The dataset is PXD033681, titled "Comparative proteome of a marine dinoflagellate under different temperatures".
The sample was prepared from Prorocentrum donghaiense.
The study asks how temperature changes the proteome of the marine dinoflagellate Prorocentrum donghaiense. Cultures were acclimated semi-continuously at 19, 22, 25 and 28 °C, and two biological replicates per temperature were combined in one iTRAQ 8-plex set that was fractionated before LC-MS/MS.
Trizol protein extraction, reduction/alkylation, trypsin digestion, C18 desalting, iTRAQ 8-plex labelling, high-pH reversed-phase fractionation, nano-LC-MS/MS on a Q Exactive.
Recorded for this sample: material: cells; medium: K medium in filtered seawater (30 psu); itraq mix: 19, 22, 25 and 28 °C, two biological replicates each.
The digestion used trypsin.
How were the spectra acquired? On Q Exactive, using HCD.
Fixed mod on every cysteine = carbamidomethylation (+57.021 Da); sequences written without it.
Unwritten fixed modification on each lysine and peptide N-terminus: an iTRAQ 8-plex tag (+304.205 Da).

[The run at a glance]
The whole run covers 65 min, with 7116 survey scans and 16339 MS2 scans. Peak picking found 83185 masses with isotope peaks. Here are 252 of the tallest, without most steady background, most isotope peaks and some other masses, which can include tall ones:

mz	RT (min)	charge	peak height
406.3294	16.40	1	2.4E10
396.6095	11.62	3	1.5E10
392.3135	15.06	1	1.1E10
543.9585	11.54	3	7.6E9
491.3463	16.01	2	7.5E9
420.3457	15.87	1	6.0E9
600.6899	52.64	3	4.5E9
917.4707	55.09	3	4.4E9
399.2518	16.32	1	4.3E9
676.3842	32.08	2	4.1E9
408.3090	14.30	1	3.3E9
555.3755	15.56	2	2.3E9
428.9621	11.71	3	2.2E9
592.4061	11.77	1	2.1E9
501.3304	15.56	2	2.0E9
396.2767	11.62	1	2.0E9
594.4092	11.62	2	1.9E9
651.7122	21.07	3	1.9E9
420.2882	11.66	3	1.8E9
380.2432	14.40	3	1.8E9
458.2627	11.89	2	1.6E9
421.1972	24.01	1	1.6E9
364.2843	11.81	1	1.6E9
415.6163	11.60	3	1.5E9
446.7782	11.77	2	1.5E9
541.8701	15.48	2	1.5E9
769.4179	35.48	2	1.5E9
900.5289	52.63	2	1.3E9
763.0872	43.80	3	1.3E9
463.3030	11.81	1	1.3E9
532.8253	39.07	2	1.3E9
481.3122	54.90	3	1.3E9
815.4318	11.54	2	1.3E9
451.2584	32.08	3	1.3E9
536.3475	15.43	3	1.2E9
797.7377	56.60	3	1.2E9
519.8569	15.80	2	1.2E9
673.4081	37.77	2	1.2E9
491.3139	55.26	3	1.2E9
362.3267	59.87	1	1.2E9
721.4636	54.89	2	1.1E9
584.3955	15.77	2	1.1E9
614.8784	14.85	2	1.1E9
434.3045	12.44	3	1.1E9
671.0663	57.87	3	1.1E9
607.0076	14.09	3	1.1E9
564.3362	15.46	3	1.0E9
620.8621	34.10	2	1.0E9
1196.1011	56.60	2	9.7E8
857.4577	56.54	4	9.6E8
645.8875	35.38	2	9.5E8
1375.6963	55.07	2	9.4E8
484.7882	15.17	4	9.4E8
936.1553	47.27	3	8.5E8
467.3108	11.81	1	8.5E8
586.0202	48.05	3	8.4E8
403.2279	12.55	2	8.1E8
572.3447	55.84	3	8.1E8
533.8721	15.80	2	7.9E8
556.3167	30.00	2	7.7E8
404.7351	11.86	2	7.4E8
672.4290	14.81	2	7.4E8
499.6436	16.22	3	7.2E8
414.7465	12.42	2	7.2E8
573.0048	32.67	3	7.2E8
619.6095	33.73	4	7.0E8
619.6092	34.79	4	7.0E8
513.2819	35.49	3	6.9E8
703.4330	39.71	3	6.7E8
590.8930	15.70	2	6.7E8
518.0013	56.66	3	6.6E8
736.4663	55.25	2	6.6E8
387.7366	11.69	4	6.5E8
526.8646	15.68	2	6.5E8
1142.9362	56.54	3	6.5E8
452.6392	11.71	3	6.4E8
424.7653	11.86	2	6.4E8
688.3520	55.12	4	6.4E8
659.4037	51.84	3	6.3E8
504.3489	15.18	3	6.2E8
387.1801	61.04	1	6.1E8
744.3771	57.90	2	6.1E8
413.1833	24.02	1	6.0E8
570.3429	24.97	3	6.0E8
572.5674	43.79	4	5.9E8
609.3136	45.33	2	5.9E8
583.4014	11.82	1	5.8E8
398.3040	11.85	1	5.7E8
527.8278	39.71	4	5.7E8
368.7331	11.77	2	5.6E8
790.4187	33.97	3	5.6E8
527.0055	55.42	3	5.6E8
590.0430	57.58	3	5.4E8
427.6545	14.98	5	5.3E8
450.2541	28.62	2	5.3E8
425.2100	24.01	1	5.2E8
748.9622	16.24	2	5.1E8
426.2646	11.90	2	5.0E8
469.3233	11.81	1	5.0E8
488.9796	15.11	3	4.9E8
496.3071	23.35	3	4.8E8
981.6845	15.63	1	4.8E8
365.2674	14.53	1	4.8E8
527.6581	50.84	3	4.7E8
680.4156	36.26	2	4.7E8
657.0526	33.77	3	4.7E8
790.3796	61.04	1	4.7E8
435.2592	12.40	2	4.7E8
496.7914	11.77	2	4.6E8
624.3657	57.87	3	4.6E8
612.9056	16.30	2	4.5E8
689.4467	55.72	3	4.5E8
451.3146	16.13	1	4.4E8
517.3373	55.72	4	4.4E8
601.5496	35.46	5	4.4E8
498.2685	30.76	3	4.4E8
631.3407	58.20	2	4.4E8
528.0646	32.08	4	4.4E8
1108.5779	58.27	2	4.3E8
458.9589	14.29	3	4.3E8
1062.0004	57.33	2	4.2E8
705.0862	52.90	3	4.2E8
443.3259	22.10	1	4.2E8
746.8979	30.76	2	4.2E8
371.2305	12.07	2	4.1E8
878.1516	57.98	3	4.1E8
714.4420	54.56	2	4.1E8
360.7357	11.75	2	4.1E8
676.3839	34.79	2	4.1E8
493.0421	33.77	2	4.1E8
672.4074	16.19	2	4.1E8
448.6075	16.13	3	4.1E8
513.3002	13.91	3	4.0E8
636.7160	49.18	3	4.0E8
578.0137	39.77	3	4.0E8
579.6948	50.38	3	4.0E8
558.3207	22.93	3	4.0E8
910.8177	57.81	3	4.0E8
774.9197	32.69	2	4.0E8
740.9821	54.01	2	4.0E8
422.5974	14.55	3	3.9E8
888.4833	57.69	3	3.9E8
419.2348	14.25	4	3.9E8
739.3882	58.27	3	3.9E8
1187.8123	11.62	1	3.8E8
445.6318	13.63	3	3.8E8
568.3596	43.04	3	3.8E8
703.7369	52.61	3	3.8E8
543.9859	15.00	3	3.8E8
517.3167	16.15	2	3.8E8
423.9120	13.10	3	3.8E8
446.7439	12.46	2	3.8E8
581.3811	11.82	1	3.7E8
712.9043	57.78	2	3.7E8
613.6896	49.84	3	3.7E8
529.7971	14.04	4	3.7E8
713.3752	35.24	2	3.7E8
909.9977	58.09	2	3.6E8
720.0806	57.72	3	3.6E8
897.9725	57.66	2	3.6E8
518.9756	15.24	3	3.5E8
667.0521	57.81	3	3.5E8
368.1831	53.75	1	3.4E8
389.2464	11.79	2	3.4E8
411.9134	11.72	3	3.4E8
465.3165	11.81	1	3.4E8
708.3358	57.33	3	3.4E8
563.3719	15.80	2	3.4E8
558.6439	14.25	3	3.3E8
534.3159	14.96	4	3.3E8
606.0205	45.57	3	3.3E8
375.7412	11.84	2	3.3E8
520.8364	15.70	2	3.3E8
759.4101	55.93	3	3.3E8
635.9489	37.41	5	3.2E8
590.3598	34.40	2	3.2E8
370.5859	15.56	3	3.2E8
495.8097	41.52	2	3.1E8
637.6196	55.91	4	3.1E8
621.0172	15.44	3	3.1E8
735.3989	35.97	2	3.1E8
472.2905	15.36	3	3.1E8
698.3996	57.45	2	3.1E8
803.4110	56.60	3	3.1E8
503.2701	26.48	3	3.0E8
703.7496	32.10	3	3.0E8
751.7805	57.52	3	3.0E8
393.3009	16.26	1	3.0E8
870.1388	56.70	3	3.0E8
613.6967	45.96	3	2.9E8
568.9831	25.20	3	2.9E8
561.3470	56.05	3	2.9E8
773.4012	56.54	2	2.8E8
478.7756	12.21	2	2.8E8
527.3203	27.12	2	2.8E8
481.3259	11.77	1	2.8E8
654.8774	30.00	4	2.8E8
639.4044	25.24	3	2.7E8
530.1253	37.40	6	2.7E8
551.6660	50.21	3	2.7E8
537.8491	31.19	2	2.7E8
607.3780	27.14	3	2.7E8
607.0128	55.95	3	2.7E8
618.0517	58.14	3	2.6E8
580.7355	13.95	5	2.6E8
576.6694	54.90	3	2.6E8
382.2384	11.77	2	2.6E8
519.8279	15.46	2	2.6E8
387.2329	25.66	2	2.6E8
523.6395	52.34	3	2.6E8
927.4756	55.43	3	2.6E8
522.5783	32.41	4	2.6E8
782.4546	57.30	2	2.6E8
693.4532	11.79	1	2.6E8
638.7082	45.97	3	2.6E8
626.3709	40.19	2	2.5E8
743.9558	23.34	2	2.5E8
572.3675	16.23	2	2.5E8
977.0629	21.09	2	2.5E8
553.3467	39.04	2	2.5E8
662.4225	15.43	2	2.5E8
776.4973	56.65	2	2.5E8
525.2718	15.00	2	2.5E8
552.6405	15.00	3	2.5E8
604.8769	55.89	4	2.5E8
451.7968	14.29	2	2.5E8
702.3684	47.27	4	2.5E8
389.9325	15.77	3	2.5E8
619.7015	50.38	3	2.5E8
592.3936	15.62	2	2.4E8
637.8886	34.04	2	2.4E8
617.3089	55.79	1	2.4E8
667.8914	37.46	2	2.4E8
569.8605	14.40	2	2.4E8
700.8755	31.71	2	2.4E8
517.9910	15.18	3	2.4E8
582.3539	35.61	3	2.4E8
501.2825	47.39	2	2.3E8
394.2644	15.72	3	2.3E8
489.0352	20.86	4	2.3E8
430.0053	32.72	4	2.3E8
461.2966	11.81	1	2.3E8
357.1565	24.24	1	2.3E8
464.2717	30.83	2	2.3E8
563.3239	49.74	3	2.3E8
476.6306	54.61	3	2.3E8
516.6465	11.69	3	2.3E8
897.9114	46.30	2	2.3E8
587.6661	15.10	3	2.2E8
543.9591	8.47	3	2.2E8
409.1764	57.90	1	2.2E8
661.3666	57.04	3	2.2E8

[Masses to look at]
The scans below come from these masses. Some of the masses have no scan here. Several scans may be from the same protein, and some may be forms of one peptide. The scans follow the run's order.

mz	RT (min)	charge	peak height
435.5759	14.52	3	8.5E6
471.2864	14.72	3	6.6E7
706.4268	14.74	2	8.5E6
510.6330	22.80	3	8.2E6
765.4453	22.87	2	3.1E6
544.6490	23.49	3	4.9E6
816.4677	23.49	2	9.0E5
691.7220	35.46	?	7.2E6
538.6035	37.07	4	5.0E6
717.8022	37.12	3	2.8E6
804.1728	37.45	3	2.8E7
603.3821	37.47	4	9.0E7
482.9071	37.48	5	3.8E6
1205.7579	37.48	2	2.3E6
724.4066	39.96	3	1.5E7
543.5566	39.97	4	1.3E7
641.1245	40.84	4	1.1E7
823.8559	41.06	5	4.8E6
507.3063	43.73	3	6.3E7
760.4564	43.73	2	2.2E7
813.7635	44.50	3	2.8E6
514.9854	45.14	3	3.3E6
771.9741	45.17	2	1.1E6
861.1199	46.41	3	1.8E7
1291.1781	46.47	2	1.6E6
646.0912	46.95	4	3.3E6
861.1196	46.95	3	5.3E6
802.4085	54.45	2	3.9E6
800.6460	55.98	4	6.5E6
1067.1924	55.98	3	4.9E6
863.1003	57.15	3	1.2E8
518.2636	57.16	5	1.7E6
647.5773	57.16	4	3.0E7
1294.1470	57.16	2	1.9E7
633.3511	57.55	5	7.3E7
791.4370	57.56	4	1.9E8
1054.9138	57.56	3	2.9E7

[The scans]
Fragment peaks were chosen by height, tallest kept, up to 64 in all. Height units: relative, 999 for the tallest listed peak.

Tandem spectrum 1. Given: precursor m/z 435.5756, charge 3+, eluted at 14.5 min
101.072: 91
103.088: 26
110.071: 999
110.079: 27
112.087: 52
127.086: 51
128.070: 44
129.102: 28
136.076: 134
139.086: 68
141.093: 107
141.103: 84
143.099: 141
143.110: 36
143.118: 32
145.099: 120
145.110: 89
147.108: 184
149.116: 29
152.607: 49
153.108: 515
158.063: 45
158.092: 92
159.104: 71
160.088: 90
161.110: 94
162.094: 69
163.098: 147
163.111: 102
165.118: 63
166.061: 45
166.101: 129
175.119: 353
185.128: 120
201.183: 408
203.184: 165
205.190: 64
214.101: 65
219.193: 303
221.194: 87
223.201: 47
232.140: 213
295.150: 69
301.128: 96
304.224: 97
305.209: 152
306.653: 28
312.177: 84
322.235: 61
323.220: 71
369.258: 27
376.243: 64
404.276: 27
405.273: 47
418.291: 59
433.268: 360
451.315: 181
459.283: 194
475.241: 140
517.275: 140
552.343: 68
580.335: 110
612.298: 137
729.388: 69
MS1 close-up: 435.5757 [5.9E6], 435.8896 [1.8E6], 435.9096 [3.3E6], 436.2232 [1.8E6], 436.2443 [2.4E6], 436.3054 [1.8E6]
Identified fragments: 175.119 -> y1, 312.177 -> y2, 475.241 -> y3, 612.298 -> y4, 306.653 -> y4²⁺, 433.268 -> b1, 580.335 -> b2, 158.092 -> y1-NH3, 295.150 -> y2-NH3, 405.273 -> a1, 552.343 -> a2, 101.072 -> imm Q, 110.071 -> imm H, 112.087 -> imm R-NH3, 136.076 -> imm Y, 305.209 -> whole tag
Hits:
1) QFLHYHR, probability 99%

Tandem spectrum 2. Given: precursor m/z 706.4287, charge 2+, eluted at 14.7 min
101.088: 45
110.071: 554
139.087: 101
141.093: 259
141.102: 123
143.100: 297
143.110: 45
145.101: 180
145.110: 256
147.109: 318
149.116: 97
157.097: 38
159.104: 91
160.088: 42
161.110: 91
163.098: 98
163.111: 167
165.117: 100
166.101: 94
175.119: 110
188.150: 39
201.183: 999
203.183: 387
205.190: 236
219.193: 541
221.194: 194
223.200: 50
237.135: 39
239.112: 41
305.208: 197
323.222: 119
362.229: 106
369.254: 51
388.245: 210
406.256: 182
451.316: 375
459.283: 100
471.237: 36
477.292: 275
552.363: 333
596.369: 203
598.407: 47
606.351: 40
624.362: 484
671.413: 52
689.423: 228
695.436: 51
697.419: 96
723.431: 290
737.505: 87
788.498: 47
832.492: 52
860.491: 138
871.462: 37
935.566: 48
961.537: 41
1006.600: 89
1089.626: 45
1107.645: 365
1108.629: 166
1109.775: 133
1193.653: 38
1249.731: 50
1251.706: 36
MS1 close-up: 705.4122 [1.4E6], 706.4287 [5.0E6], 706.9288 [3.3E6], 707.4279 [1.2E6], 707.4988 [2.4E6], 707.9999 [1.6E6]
Identified fragments: 451.316 -> y1, 552.363 -> y2, 689.423 -> y3, 788.498 -> y4, 935.566 -> y5, 1006.600 -> y6, 406.256 -> b1, 477.292 -> b2, 624.362 -> b3, 723.431 -> b4, 860.491 -> b5, 961.537 -> b6, 671.413 -> y3-H2O, 459.283 -> b2-H2O, 606.351 -> b3-H2O, 596.369 -> a3, 695.436 -> a4, 832.492 -> a5, 697.419 -> precursor-H2O²⁺, 110.071 -> imm H
Hits:
1) TAFVHTK, probability 99%

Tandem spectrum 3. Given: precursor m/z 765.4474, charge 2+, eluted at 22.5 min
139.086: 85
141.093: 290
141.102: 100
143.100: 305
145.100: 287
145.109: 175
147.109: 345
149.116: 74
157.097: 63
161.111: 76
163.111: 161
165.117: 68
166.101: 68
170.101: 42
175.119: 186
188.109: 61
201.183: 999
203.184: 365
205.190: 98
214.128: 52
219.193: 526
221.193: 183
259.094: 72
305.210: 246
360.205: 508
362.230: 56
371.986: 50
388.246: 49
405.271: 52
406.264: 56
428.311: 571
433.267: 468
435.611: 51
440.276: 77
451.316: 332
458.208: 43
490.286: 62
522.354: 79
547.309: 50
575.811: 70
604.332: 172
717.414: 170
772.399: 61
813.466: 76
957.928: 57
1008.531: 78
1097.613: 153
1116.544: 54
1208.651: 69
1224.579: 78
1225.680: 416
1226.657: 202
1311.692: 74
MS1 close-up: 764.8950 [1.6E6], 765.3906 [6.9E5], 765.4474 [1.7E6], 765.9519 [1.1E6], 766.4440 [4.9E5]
Identified fragments: 451.316 -> y1, 522.354 -> y2, 813.466 -> y5, 1097.613 -> y9, 433.267 -> b1, 490.286 -> b2, 547.309 -> b3, 604.332 -> b4, 717.414 -> b5, 1008.531 -> b8, 405.271 -> a1, 305.210 -> whole tag
Hits:
1) QGGGLSGFAK, probability 90%

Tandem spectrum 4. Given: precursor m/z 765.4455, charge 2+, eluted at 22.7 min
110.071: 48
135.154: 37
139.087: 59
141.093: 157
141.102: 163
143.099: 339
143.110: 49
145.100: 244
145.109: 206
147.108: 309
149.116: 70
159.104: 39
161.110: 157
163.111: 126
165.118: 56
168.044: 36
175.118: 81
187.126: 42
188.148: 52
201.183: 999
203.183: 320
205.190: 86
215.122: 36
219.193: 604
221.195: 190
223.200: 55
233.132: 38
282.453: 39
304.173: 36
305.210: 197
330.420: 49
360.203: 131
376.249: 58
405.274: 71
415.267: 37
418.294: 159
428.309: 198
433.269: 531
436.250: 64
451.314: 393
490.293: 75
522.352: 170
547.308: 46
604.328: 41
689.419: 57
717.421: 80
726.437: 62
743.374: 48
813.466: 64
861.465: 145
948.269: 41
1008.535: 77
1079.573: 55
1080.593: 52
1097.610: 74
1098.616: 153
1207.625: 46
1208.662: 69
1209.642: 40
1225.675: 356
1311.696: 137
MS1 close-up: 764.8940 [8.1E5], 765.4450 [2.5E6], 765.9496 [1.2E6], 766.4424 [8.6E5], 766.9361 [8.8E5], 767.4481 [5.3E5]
Same precursor as scan 3 and at about the same time. The peaks in common include scan 3's b3, b4, b5, b8, y1, y2, y5 and y9.
Identified fragments: 451.314 -> y1, 522.352 -> y2, 726.437 -> y4, 813.466 -> y5, 1097.610 -> y9, 433.269 -> b1, 490.293 -> b2, 547.308 -> b3, 604.328 -> b4, 717.421 -> b5, 861.465 -> b7, 1008.535 -> b8, 1079.573 -> b9, 1080.593 -> y9-NH3, 405.274 -> a1, 689.419 -> a5, 305.210 -> whole tag
Hits:
1) QGGGLSGFAK, probability 99%

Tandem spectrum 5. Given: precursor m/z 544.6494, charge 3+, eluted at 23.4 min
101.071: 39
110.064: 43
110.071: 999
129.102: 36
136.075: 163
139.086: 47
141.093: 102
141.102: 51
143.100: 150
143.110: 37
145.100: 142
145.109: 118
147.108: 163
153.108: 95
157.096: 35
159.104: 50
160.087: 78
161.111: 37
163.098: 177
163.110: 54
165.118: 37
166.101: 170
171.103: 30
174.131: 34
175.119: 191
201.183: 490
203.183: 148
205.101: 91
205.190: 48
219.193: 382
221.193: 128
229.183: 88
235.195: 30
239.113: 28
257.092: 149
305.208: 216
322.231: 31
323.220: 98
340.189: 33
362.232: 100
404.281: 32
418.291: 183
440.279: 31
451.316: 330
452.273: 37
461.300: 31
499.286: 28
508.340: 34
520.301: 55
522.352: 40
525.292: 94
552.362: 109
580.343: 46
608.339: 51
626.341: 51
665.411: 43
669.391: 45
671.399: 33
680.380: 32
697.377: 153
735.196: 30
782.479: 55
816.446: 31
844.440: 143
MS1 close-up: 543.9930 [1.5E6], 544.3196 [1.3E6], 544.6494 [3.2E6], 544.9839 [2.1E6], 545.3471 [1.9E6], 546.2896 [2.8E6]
Against scan 2, the neutral mass is about 220.08 Da heavier. The peaks in common include scan 2's y1 and y2. Moved by the same mass: scan 2's b1 to 626.341 (b3 here), b2 to 697.377 (b4 here), b3 to 844.440 (b5 here).
Identified fragments: 451.316 -> y1, 552.362 -> y2, 362.232 -> b1, 525.292 -> b2, 626.341 -> b3, 697.377 -> b4, 844.440 -> b5, 816.446 -> a5, 110.071 -> imm H, 136.075 -> imm Y, 305.208 -> whole tag
Hits:
1) GYTAFVHTK, probability 99%

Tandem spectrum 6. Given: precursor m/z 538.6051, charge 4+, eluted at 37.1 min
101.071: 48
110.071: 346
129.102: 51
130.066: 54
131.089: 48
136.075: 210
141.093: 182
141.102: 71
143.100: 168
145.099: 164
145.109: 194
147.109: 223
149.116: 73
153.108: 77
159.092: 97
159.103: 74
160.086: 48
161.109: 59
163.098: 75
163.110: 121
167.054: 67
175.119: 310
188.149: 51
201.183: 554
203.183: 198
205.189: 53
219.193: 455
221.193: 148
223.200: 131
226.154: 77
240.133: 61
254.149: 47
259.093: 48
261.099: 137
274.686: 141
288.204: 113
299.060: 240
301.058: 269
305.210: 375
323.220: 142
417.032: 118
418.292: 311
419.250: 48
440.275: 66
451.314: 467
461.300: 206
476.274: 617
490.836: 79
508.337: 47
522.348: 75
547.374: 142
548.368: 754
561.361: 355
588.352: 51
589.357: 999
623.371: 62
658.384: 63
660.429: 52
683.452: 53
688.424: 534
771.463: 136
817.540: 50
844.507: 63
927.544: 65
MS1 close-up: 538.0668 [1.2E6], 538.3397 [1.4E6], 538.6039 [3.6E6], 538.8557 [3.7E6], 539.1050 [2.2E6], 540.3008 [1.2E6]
Identified fragments: 451.314 -> y1, 548.368 -> y2, 274.686 -> y2²⁺, 490.836 -> y3²⁺, 547.374 -> y4²⁺, 419.250 -> b2, 476.274 -> b3, 589.357 -> b4, 688.424 -> b5, 844.507 -> b7, 927.544 -> b8-H2O, 561.361 -> a4, 660.429 -> a5, 305.210 -> whole tag
Hits:
1) GGGLVVGTIIKPK, probability 99%

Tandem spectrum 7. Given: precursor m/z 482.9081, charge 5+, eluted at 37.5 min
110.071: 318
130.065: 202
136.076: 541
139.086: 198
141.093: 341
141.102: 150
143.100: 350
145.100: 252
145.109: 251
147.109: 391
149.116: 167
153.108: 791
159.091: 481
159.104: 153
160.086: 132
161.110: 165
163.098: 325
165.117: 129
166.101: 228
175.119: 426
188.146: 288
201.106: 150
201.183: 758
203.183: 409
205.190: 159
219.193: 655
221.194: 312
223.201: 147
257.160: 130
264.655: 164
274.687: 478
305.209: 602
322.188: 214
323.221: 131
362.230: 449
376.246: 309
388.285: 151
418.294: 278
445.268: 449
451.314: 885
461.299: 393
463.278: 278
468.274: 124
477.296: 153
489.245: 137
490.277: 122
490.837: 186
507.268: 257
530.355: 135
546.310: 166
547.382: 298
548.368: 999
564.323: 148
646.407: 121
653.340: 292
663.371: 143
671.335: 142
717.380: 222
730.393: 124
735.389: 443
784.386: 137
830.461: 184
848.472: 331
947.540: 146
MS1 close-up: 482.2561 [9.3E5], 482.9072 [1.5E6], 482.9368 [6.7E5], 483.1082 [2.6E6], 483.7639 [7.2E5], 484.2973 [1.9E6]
Against scan 6, the neutral mass is about 259.11 Da heavier. The peaks in common include that scan's y1, y2, y2²⁺, y3²⁺ and y4²⁺. Shifted by that mass: scan 6's b3 to 735.389 (b6 here), b4 to 848.472 (b7 here), b5 to 947.540 (b8 here).
Identified fragments: 451.314 -> y1, 548.368 -> y2, 274.687 -> y2²⁺, 490.837 -> y3²⁺, 547.382 -> y4²⁺, 362.230 -> b1, 463.278 -> b2, 564.323 -> b3, 735.389 -> b6, 848.472 -> b7, 947.540 -> b8, 530.355 -> y2-H2O, 445.268 -> b2-H2O, 546.310 -> b3-H2O, 717.380 -> b6-H2O, 830.461 -> b7-H2O, 305.209 -> whole tag
Hits:
1) GTTGGGLVVGTIIKPK, probability 99%

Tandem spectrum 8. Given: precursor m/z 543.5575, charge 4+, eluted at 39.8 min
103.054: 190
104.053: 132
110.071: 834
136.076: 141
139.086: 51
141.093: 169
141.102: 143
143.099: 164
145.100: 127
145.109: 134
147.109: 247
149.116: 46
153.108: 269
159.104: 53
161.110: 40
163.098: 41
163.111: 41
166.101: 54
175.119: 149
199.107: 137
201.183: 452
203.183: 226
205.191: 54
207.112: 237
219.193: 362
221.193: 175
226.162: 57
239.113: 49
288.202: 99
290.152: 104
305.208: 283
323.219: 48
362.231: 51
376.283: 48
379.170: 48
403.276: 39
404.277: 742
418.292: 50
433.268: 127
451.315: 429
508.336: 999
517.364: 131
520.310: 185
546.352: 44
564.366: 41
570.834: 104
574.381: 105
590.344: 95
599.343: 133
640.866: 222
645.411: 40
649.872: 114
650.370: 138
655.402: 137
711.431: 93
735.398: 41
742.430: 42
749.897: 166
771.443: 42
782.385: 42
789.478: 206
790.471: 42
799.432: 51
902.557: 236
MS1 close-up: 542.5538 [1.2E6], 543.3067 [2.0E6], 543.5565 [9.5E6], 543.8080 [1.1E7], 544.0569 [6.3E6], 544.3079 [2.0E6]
Identified fragments: 451.315 -> y1, 226.162 -> y1²⁺, 508.336 -> y2, 655.402 -> y3, 742.430 -> y4, 404.277 -> b1, 517.364 -> b2, 574.381 -> b3, 645.411 -> b4, 789.478 -> b6, 902.557 -> b7, 520.310 -> b8²⁺, 570.834 -> b9²⁺, 599.343 -> b10²⁺, 649.872 -> b11²⁺, 590.344 -> b10-H2O²⁺, 640.866 -> b11-H2O²⁺, 749.897 -> b13-H2O²⁺, 376.283 -> a1, 239.113 -> internal-HT, 104.053 -> imm M, 110.071 -> imm H, 305.208 -> whole tag, 650.370 -> b11²⁺ 13C
Hits:
1) VIGASGIHTGTMSFGK, probability 99%

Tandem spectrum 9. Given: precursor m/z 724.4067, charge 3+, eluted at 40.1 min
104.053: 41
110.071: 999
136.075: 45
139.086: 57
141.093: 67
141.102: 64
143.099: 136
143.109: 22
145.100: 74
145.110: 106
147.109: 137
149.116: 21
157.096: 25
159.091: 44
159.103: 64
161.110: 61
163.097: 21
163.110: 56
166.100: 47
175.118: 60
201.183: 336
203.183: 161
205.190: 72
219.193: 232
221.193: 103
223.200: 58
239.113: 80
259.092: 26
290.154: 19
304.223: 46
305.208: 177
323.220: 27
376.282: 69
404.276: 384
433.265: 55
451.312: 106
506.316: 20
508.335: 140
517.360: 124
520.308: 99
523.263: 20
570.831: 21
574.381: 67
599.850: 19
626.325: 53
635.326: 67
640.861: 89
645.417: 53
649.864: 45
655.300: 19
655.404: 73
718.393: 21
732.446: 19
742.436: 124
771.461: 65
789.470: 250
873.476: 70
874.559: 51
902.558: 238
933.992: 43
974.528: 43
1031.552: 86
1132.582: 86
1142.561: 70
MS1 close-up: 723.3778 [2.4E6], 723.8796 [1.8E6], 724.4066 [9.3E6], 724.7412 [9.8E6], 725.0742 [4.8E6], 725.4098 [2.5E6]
The same neutral mass as scan 8, at another charge and at about the same time. Recurring here: that scan's b7, b8²⁺, b9²⁺, b11²⁺, y1, y2, y3 and y4.
Identified fragments: 451.312 -> y1, 508.335 -> y2, 655.404 -> y3, 742.436 -> y4, 873.476 -> y5, 974.528 -> y6, 1031.552 -> y7, 1132.582 -> y8, 635.326 -> y9²⁺, 404.276 -> b1, 517.360 -> b2, 574.381 -> b3, 645.417 -> b4, 732.446 -> b5, 789.470 -> b6, 902.558 -> b7, 520.308 -> b8²⁺, 570.831 -> b9²⁺, 649.864 -> b11²⁺, 626.325 -> y9-H2O²⁺, 771.461 -> b6-H2O, 640.861 -> b11-H2O²⁺, 376.282 -> a1, 874.559 -> a7, 718.393 -> precursor-H2O³⁺, 239.113 -> internal-HT, 104.053 -> imm M, 110.071 -> imm H, 305.208 -> whole tag
Hits:
1) VIGASGIHTGTMSFGK, probability 99%

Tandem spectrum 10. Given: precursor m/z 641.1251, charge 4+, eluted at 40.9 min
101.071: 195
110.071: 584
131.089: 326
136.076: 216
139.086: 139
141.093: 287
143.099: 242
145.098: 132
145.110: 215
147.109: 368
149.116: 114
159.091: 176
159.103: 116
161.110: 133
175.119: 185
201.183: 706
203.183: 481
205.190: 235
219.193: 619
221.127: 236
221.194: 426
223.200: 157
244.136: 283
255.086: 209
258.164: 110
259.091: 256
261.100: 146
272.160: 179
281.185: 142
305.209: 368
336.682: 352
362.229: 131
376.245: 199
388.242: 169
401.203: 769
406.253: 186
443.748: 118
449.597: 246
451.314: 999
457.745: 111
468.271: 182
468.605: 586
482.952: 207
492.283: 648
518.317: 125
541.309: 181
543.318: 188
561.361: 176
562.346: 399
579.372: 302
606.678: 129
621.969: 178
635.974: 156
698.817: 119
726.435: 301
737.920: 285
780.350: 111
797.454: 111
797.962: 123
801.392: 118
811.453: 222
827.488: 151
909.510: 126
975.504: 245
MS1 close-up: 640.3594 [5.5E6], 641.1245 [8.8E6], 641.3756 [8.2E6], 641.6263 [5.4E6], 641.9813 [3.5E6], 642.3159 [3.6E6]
Identified fragments: 451.314 -> y1, 579.372 -> y2, 726.435 -> y3, 827.488 -> y4, 406.253 -> b1, 543.318 -> b2, 272.160 -> b2²⁺, 336.682 -> b3²⁺, 801.392 -> b4, 401.203 -> b4²⁺, 457.745 -> b5²⁺, 449.597 -> b6³⁺, 468.605 -> b7³⁺, 737.920 -> b8²⁺, 492.283 -> b8³⁺, 811.453 -> b9²⁺, 541.309 -> b9³⁺, 561.361 -> y2-H2O, 562.346 -> y2-NH3, 909.510 -> b11-H2O²⁺, 259.091 -> internal-EE, 101.071 -> imm Q, 110.071 -> imm H, 305.209 -> whole tag
Hits:
1) THEEIKGAFLTFQK, probability 50%
2) THEELKGAFLTFQK, probability 50%
Mass alone cannot separate the I and L versions.

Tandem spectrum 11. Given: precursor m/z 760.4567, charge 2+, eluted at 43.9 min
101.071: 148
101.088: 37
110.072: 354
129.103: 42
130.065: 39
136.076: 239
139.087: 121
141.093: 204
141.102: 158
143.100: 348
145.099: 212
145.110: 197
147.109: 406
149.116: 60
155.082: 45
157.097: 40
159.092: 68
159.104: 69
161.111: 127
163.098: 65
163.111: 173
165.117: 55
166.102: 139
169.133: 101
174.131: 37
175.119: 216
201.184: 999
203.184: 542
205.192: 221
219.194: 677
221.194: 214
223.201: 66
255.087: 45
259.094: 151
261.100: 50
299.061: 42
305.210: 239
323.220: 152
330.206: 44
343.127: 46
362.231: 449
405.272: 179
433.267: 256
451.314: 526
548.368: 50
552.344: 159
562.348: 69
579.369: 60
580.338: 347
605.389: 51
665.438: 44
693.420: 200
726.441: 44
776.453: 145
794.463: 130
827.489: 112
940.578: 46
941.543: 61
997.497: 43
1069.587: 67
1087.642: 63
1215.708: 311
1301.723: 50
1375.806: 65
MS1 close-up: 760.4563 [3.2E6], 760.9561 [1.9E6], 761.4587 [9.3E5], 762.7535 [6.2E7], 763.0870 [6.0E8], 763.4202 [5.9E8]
Identified fragments: 451.314 -> y1, 579.369 -> y2, 726.441 -> y3, 827.489 -> y4, 940.578 -> y5, 1087.642 -> y6, 362.231 -> b1, 433.267 -> b2, 580.338 -> b3, 693.420 -> b4, 794.463 -> b5, 941.543 -> b6, 1069.587 -> b7, 562.348 -> y2-NH3, 776.453 -> b5-H2O, 405.272 -> a2, 552.344 -> a3, 101.071 -> imm Q, 305.210 -> whole tag
Hits:
1) GAFLTFQK, probability 99%

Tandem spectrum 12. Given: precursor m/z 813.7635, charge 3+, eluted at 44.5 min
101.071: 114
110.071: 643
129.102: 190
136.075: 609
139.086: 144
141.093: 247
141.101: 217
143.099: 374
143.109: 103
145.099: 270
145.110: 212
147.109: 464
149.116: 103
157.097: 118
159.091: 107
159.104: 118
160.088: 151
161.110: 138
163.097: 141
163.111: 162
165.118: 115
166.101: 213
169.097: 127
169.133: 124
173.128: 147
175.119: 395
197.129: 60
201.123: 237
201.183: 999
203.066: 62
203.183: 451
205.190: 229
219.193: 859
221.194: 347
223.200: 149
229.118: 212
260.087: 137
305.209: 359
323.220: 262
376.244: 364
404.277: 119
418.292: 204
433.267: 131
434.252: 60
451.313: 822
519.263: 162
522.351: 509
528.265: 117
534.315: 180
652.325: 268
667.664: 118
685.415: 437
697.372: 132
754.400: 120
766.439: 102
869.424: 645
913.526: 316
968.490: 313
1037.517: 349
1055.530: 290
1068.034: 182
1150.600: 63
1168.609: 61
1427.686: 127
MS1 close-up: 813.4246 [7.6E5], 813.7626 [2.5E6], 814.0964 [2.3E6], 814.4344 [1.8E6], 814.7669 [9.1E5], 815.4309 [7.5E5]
Identified fragments: 451.313 -> y1, 522.351 -> y2, 685.415 -> y3, 913.526 -> y5, 376.244 -> b1, 433.267 -> b2, 534.315 -> b3, 697.372 -> b4, 754.400 -> b5, 869.424 -> b6, 968.490 -> b7, 1055.530 -> b8, 1168.609 -> b9, 1427.686 -> b12, 1037.517 -> b8-H2O, 1150.600 -> b9-H2O, 260.087 -> internal-SDG, 136.075 -> imm Y, 305.209 -> whole tag
Hits:
1) AGTYGDVSLSDGVVEYAK, probability 99%

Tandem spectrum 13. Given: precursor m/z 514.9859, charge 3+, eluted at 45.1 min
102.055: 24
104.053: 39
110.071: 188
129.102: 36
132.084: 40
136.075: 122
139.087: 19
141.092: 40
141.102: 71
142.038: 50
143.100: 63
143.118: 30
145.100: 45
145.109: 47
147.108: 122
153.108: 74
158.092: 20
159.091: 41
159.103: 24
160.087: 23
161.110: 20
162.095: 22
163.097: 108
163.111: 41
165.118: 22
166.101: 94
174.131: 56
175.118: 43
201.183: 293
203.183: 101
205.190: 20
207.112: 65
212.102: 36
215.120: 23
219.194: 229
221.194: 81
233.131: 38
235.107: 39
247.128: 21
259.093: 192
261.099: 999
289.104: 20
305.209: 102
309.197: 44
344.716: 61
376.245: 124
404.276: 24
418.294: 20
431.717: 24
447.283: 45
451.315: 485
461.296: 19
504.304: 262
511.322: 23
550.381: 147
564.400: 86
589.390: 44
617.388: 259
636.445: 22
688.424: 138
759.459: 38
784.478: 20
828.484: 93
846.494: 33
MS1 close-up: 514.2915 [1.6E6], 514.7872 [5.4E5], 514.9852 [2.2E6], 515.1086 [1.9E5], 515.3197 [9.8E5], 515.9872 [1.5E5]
Identified fragments: 451.315 -> y1, 550.381 -> y2, 784.478 -> y4, 376.245 -> b1, 447.283 -> b2, 504.304 -> b3, 617.388 -> b4, 688.424 -> b5, 759.459 -> b6, 846.494 -> b7, 511.322 -> y7-H2O²⁺, 828.484 -> b7-H2O, 589.390 -> a4, 305.209 -> whole tag
Hits:
1) AAGLAASFVK, probability 99%

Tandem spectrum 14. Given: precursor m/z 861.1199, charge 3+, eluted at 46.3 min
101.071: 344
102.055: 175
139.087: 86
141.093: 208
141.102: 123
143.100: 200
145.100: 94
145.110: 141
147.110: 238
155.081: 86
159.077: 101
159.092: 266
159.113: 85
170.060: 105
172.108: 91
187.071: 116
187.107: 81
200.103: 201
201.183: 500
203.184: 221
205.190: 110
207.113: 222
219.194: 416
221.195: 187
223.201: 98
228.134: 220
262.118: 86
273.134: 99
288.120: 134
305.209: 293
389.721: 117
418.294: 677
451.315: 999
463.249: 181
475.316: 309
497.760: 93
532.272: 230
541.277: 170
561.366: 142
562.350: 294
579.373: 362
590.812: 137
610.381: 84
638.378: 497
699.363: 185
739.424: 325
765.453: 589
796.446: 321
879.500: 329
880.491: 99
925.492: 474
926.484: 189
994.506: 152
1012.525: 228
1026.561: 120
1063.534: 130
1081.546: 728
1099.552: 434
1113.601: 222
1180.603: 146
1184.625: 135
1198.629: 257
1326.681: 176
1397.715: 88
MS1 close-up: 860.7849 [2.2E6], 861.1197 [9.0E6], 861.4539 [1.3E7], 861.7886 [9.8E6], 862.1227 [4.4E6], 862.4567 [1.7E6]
Identified fragments: 451.315 -> y1, 579.373 -> y2, 765.453 -> y3, 879.500 -> y4, 1026.561 -> y5, 1113.601 -> y6, 1184.625 -> y7, 418.294 -> b1, 475.316 -> b2, 638.378 -> b3, 739.424 -> b4, 796.446 -> b5, 925.492 -> b6, 1012.525 -> b7, 1099.552 -> b8, 1198.629 -> b9, 1326.681 -> b10, 1397.715 -> b11, 561.366 -> y2-H2O, 562.350 -> y2-NH3, 994.506 -> b7-H2O, 1081.546 -> b8-H2O, 1180.603 -> b9-H2O, 610.381 -> a3, 159.077 -> internal-TG, 159.113 -> internal-SV-CO, 172.108 -> internal-QA-CO, 187.071 -> internal-GE, 187.107 -> internal-SV, 200.103 -> internal-QA, 228.134 -> internal-VQ, 262.118 -> internal-FN, 288.120 -> internal-TGE, 101.071 -> imm Q, 102.055 -> imm E, 159.092 -> imm W, 305.209 -> whole tag
Hits:
1) LGYTGESSVQAASFNWQK, probability 99%

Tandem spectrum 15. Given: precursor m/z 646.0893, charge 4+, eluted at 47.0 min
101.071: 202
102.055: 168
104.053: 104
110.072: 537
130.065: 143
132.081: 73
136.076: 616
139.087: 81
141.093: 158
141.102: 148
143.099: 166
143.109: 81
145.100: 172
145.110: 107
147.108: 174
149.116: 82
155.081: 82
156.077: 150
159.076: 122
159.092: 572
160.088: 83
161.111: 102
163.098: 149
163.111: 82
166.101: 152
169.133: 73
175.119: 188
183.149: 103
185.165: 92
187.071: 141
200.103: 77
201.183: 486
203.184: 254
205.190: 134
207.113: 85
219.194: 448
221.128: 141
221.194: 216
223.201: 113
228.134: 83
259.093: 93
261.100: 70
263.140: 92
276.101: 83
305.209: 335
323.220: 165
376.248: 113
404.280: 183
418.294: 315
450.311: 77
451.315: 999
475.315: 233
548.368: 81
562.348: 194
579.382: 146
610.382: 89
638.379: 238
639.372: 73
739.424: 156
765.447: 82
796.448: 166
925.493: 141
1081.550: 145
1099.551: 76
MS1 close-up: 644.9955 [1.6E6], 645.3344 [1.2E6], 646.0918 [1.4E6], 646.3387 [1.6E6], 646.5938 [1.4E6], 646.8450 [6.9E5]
The same neutral mass as scan 14, at another charge. Shared peaks include that scan's b3, b4, b5, b6, b8, y1, y2 and y3.
Identified fragments: 451.315 -> y1, 579.382 -> y2, 765.447 -> y3, 418.294 -> b1, 475.315 -> b2, 638.379 -> b3, 739.424 -> b4, 796.448 -> b5, 925.493 -> b6, 1099.551 -> b8, 562.348 -> y2-NH3, 1081.550 -> b8-H2O, 610.382 -> a3, 101.071 -> imm Q, 102.055 -> imm E, 136.076 -> imm Y, 159.092 -> imm W, 305.209 -> whole tag
Hits:
1) LGYTGESSVQAASFNWQK, probability 99%

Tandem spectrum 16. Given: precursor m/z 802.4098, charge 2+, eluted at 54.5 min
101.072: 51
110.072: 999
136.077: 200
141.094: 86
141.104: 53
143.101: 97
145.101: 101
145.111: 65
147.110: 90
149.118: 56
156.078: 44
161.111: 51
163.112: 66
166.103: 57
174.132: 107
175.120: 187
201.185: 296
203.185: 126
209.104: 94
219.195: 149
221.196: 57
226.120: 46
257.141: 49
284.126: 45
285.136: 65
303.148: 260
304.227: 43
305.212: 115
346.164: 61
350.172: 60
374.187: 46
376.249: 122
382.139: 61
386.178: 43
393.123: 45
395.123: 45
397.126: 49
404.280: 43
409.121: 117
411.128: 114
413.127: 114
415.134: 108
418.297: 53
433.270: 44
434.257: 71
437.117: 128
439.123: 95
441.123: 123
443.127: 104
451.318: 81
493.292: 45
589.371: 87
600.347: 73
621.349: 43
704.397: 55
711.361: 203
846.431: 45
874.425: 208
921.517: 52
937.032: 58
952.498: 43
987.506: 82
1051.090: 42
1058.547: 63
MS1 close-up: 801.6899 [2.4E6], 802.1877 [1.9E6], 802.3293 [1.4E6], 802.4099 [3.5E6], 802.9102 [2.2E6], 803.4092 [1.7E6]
Identified fragments: 303.148 -> y2, 374.187 -> y3, 376.249 -> b1, 433.270 -> b2, 711.361 -> b4, 874.425 -> b5, 987.506 -> b6, 1058.547 -> b7, 285.136 -> y2-H2O, 846.431 -> a5, 110.072 -> imm H, 136.077 -> imm Y, 305.212 -> whole tag
Hits:
1) AGYDYLATAAHF, probability 99%

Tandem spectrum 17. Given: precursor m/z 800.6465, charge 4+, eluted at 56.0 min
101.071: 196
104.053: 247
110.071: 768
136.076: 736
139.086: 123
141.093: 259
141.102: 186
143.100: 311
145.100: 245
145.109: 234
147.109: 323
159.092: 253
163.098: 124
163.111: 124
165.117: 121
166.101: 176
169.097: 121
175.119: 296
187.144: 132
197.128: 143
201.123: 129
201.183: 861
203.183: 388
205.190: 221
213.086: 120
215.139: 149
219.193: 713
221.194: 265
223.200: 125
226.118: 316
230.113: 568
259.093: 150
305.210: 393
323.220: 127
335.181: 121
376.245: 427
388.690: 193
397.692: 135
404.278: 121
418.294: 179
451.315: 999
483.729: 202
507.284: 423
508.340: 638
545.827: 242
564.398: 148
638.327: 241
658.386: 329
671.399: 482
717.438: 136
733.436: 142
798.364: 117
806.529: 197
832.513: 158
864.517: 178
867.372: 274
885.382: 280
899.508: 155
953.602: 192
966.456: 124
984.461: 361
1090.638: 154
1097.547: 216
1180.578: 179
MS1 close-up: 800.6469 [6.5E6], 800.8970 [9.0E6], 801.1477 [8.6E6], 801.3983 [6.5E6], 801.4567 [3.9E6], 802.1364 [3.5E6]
Identified fragments: 451.315 -> y1, 508.340 -> y2, 671.399 -> y3, 899.508 -> y5, 376.245 -> b1, 507.284 -> b2, 638.327 -> b3, 798.364 -> b4, 885.382 -> b5, 984.461 -> b6, 1097.547 -> b7, 867.372 -> b5-H2O, 966.456 -> b6-H2O, 1180.578 -> b8-H2O, 101.071 -> imm Q, 104.053 -> imm M, 136.076 -> imm Y, 305.210 -> whole tag
Hits:
1) AMMCSVLTLSIGNNQGM[+15.9949]GDVEYGK, probability 90%

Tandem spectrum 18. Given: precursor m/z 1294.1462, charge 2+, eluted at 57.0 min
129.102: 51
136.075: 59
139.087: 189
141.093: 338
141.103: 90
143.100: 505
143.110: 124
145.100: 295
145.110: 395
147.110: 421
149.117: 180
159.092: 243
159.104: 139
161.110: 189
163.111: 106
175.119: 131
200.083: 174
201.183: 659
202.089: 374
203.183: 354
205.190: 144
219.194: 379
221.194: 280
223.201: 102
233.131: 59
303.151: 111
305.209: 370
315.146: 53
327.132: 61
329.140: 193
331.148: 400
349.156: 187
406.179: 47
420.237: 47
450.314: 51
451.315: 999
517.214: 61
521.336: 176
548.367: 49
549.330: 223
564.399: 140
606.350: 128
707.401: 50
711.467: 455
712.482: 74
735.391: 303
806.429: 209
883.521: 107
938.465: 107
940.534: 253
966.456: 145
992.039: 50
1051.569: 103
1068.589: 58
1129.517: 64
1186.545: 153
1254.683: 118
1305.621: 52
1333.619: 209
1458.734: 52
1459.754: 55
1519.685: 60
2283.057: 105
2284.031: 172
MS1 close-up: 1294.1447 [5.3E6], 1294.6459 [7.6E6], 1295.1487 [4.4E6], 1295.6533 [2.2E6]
Identified fragments: 451.315 -> y1, 564.399 -> y2, 711.467 -> y3, 883.521 -> y5, 940.534 -> y6, 1068.589 -> y7, 1254.683 -> y8, 549.330 -> b2, 606.350 -> b3, 735.391 -> b4, 806.429 -> b5, 966.456 -> b6, 1129.517 -> b7, 1186.545 -> b8, 1333.619 -> b9, 1519.685 -> b10, 1051.569 -> y7-NH3, 521.336 -> a2, 707.401 -> a4, 938.465 -> a6, 1305.621 -> a9, 136.075 -> imm Y, 159.092 -> imm W, 305.209 -> whole tag
Hits:
1) PFGEACYGFWQGGDFIK, probability 99%

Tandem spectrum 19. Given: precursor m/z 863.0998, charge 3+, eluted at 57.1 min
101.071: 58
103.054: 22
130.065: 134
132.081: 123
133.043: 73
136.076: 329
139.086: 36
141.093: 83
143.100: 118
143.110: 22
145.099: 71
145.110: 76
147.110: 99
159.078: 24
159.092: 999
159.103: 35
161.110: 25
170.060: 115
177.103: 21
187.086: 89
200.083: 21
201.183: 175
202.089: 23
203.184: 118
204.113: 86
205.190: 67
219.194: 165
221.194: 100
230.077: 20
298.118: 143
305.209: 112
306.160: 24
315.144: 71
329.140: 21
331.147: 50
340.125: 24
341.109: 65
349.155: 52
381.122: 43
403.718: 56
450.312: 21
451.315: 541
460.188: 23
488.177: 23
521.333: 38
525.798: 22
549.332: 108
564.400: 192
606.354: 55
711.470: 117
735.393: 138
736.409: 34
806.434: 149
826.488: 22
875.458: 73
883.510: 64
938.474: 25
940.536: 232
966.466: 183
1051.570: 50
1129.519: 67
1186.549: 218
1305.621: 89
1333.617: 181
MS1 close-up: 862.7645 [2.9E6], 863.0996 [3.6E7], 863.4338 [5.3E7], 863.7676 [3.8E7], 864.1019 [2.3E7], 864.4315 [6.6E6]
Same neutral mass as scan 18, in a different charge state and at about the same time. Recurring here: scan 18's b7, b8, b9, y1, y2, y3, y5 and y6.
Identified fragments: 451.315 -> y1, 564.400 -> y2, 711.470 -> y3, 826.488 -> y4, 883.510 -> y5, 940.536 -> y6, 549.332 -> b2, 606.354 -> b3, 735.393 -> b4, 806.434 -> b5, 966.466 -> b6, 1129.519 -> b7, 1186.549 -> b8, 1333.617 -> b9, 1051.570 -> y7-NH3, 525.798 -> y7-H2O²⁺, 521.333 -> a2, 938.474 -> a6, 1305.621 -> a9, 230.077 -> internal-GGD, 315.144 -> internal-WQ, 381.122 -> internal-CYG, 101.071 -> imm Q, 133.043 -> imm C(cam), 136.076 -> imm Y, 159.092 -> imm W, 305.209 -> whole tag
Hits:
1) PFGEACYGFWQGGDFIK, probability 99%

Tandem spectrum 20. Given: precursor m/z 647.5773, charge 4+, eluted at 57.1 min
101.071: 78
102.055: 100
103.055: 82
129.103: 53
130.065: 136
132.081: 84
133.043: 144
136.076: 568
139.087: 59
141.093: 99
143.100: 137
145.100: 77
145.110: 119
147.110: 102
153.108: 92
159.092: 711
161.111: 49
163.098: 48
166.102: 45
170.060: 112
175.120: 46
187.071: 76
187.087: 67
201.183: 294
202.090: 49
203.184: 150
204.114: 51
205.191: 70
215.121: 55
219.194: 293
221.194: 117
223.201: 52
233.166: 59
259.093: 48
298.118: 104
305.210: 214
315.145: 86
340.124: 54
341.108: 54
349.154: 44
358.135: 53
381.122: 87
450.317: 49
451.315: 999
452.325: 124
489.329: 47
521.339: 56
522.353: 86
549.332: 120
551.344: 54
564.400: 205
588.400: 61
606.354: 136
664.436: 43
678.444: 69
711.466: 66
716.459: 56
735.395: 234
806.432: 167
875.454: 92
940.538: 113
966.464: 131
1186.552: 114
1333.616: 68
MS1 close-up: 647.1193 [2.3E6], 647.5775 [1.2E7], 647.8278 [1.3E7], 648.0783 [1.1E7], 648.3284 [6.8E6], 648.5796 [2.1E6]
Same neutral mass as scan 18, at another charge and at about the same time. Recurring here: that scan's b5, b6, b8, b9, y1, y2, y3 and y6.
Identified fragments: 451.315 -> y1, 564.400 -> y2, 711.466 -> y3, 940.538 -> y6, 549.332 -> b2, 606.354 -> b3, 735.395 -> b4, 806.432 -> b5, 966.464 -> b6, 1186.552 -> b8, 1333.616 -> b9, 521.339 -> a2, 187.071 -> internal-GE, 315.145 -> internal-WQ, 358.135 -> internal-QGGD, 381.122 -> internal-CYG, 101.071 -> imm Q, 102.055 -> imm E, 133.043 -> imm C(cam), 136.076 -> imm Y, 159.092 -> imm W, 305.210 -> whole tag
Hits:
1) PFGEACYGFWQGGDFIK, probability 99%

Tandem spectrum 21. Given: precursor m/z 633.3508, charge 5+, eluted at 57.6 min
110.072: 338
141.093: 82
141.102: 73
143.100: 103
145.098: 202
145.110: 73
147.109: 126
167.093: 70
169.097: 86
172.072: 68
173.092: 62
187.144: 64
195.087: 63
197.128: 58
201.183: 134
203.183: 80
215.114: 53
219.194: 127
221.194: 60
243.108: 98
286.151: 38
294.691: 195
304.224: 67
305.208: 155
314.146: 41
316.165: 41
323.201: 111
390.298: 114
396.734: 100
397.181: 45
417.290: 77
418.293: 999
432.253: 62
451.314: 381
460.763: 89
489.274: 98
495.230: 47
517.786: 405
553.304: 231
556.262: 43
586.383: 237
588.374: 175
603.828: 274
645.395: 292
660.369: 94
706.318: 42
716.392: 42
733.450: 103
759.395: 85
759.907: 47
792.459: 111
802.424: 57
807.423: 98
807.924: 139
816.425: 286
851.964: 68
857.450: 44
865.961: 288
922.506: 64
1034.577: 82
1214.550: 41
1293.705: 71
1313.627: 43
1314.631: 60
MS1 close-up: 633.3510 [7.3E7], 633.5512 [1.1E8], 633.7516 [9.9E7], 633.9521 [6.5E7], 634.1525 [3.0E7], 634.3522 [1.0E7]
Identified fragments: 451.314 -> y1, 588.374 -> y2, 294.691 -> y2²⁺, 645.395 -> y3, 323.201 -> y3²⁺, 792.459 -> y4, 396.734 -> y4²⁺, 432.253 -> y5²⁺, 460.763 -> y6²⁺, 489.274 -> y7²⁺, 517.786 -> y8²⁺, 553.304 -> y9²⁺, 603.828 -> y10²⁺, 660.369 -> y11²⁺, 418.293 -> b1, 586.383 -> b3, 733.450 -> b4, 1293.705 -> b9, 759.395 -> b11²⁺, 816.425 -> b12²⁺, 865.961 -> b13²⁺, 922.506 -> b14²⁺, 807.423 -> b12-H2O²⁺, 857.450 -> b13-NH3²⁺, 390.298 -> a1, 141.102 -> internal-PA-CO, 145.098 -> internal-TA-CO, 167.093 -> internal-GH-CO, 169.097 -> internal-PA, 172.072 -> internal-GGG, 173.092 -> internal-TA, 195.087 -> internal-GH, 243.108 -> internal-AGGG, 316.165 -> internal-PAF, 706.318 -> internal-PAFFEN, 110.072 -> imm H, 807.924 -> b12-H2O²⁺ 13C
Hits:
1) LPAFFENLGHSNVILTAGGGAFGHK, probability 99%

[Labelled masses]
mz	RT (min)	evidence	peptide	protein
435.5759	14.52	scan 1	QFLHYHR	rbcL
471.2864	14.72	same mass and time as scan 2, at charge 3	TAFVHTK	rbcL
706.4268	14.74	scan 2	TAFVHTK	rbcL
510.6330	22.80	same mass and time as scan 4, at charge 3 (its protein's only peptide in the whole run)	QGGGLSGFAK	1-deoxy-D-xylulose-5-phosphate synthase (A0ABN9P6K0) (rests on one peptide)
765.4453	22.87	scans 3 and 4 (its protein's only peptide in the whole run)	QGGGLSGFAK	1-deoxy-D-xylulose-5-phosphate synthase (A0ABN9P6K0) (rests on one peptide)
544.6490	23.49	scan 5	GYTAFVHTK	rbcL
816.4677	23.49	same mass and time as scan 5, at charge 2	GYTAFVHTK	rbcL
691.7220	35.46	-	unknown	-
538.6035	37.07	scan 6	GGGLVVGTIIKPK	rbcL
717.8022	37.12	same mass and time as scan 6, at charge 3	GGGLVVGTIIKPK	rbcL
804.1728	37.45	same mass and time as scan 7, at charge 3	GTTGGGLVVGTIIKPK	rbcL
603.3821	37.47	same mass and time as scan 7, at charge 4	GTTGGGLVVGTIIKPK	rbcL
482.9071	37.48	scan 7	GTTGGGLVVGTIIKPK	rbcL
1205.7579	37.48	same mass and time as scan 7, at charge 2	GTTGGGLVVGTIIKPK	rbcL
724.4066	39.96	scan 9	VIGASGIHTGTMSFGK	rbcL
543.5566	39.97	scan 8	VIGASGIHTGTMSFGK	rbcL
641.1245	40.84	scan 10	THEEIKGAFLTFQK (I or L uncertain)	rbcL
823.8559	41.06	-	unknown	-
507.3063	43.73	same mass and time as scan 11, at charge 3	GAFLTFQK	rbcL
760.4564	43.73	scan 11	GAFLTFQK	rbcL
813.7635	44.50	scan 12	AGTYGDVSLSDGVVEYAK	rbcL
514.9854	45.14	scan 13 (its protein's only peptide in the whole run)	AAGLAASFVK	Homoserine dehydrogenase (A0ABN9VRR8) (rests on one peptide)
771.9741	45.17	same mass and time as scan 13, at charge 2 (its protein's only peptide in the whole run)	AAGLAASFVK	Homoserine dehydrogenase (A0ABN9VRR8) (rests on one peptide)
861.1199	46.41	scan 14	LGYTGESSVQAASFNWQK	rbcL
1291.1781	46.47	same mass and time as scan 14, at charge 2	LGYTGESSVQAASFNWQK	rbcL
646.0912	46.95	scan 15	LGYTGESSVQAASFNWQK	rbcL
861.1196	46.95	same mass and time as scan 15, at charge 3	LGYTGESSVQAASFNWQK	rbcL
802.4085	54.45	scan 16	AGYDYLATAAHF	rbcL
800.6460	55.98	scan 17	AMMCSVLTLSIGNNQGM[+15.9949]GDVEYGK	rbcL
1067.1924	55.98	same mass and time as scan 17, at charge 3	AMMCSVLTLSIGNNQGM[+15.9949]GDVEYGK	rbcL
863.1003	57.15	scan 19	PFGEACYGFWQGGDFIK	rbcL
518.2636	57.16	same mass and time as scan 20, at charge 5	PFGEACYGFWQGGDFIK	rbcL
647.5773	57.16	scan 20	PFGEACYGFWQGGDFIK	rbcL
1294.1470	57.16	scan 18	PFGEACYGFWQGGDFIK	rbcL
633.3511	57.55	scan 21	LPAFFENLGHSNVILTAGGGAFGHK	rbcL
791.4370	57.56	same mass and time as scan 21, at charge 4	LPAFFENLGHSNVILTAGGGAFGHK	rbcL
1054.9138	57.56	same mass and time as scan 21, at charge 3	LPAFFENLGHSNVILTAGGGAFGHK	rbcL

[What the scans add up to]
- Scans 1, 2, 5, 6, 7, 8, 9, 10, 11, 12, 14, 15, 16, 17, 18, 19, 20 and 21: 14 peptides of ribulose-bisphosphate carboxylase (rbcL, U3NHZ5, Prorocentrum donghaiense). These scans cover residues 78-89, 143-166, 197-212, 219-235, 326-332, 346-354, 358-373, 420-444, 466-497 and 510-527 of its 637 residues.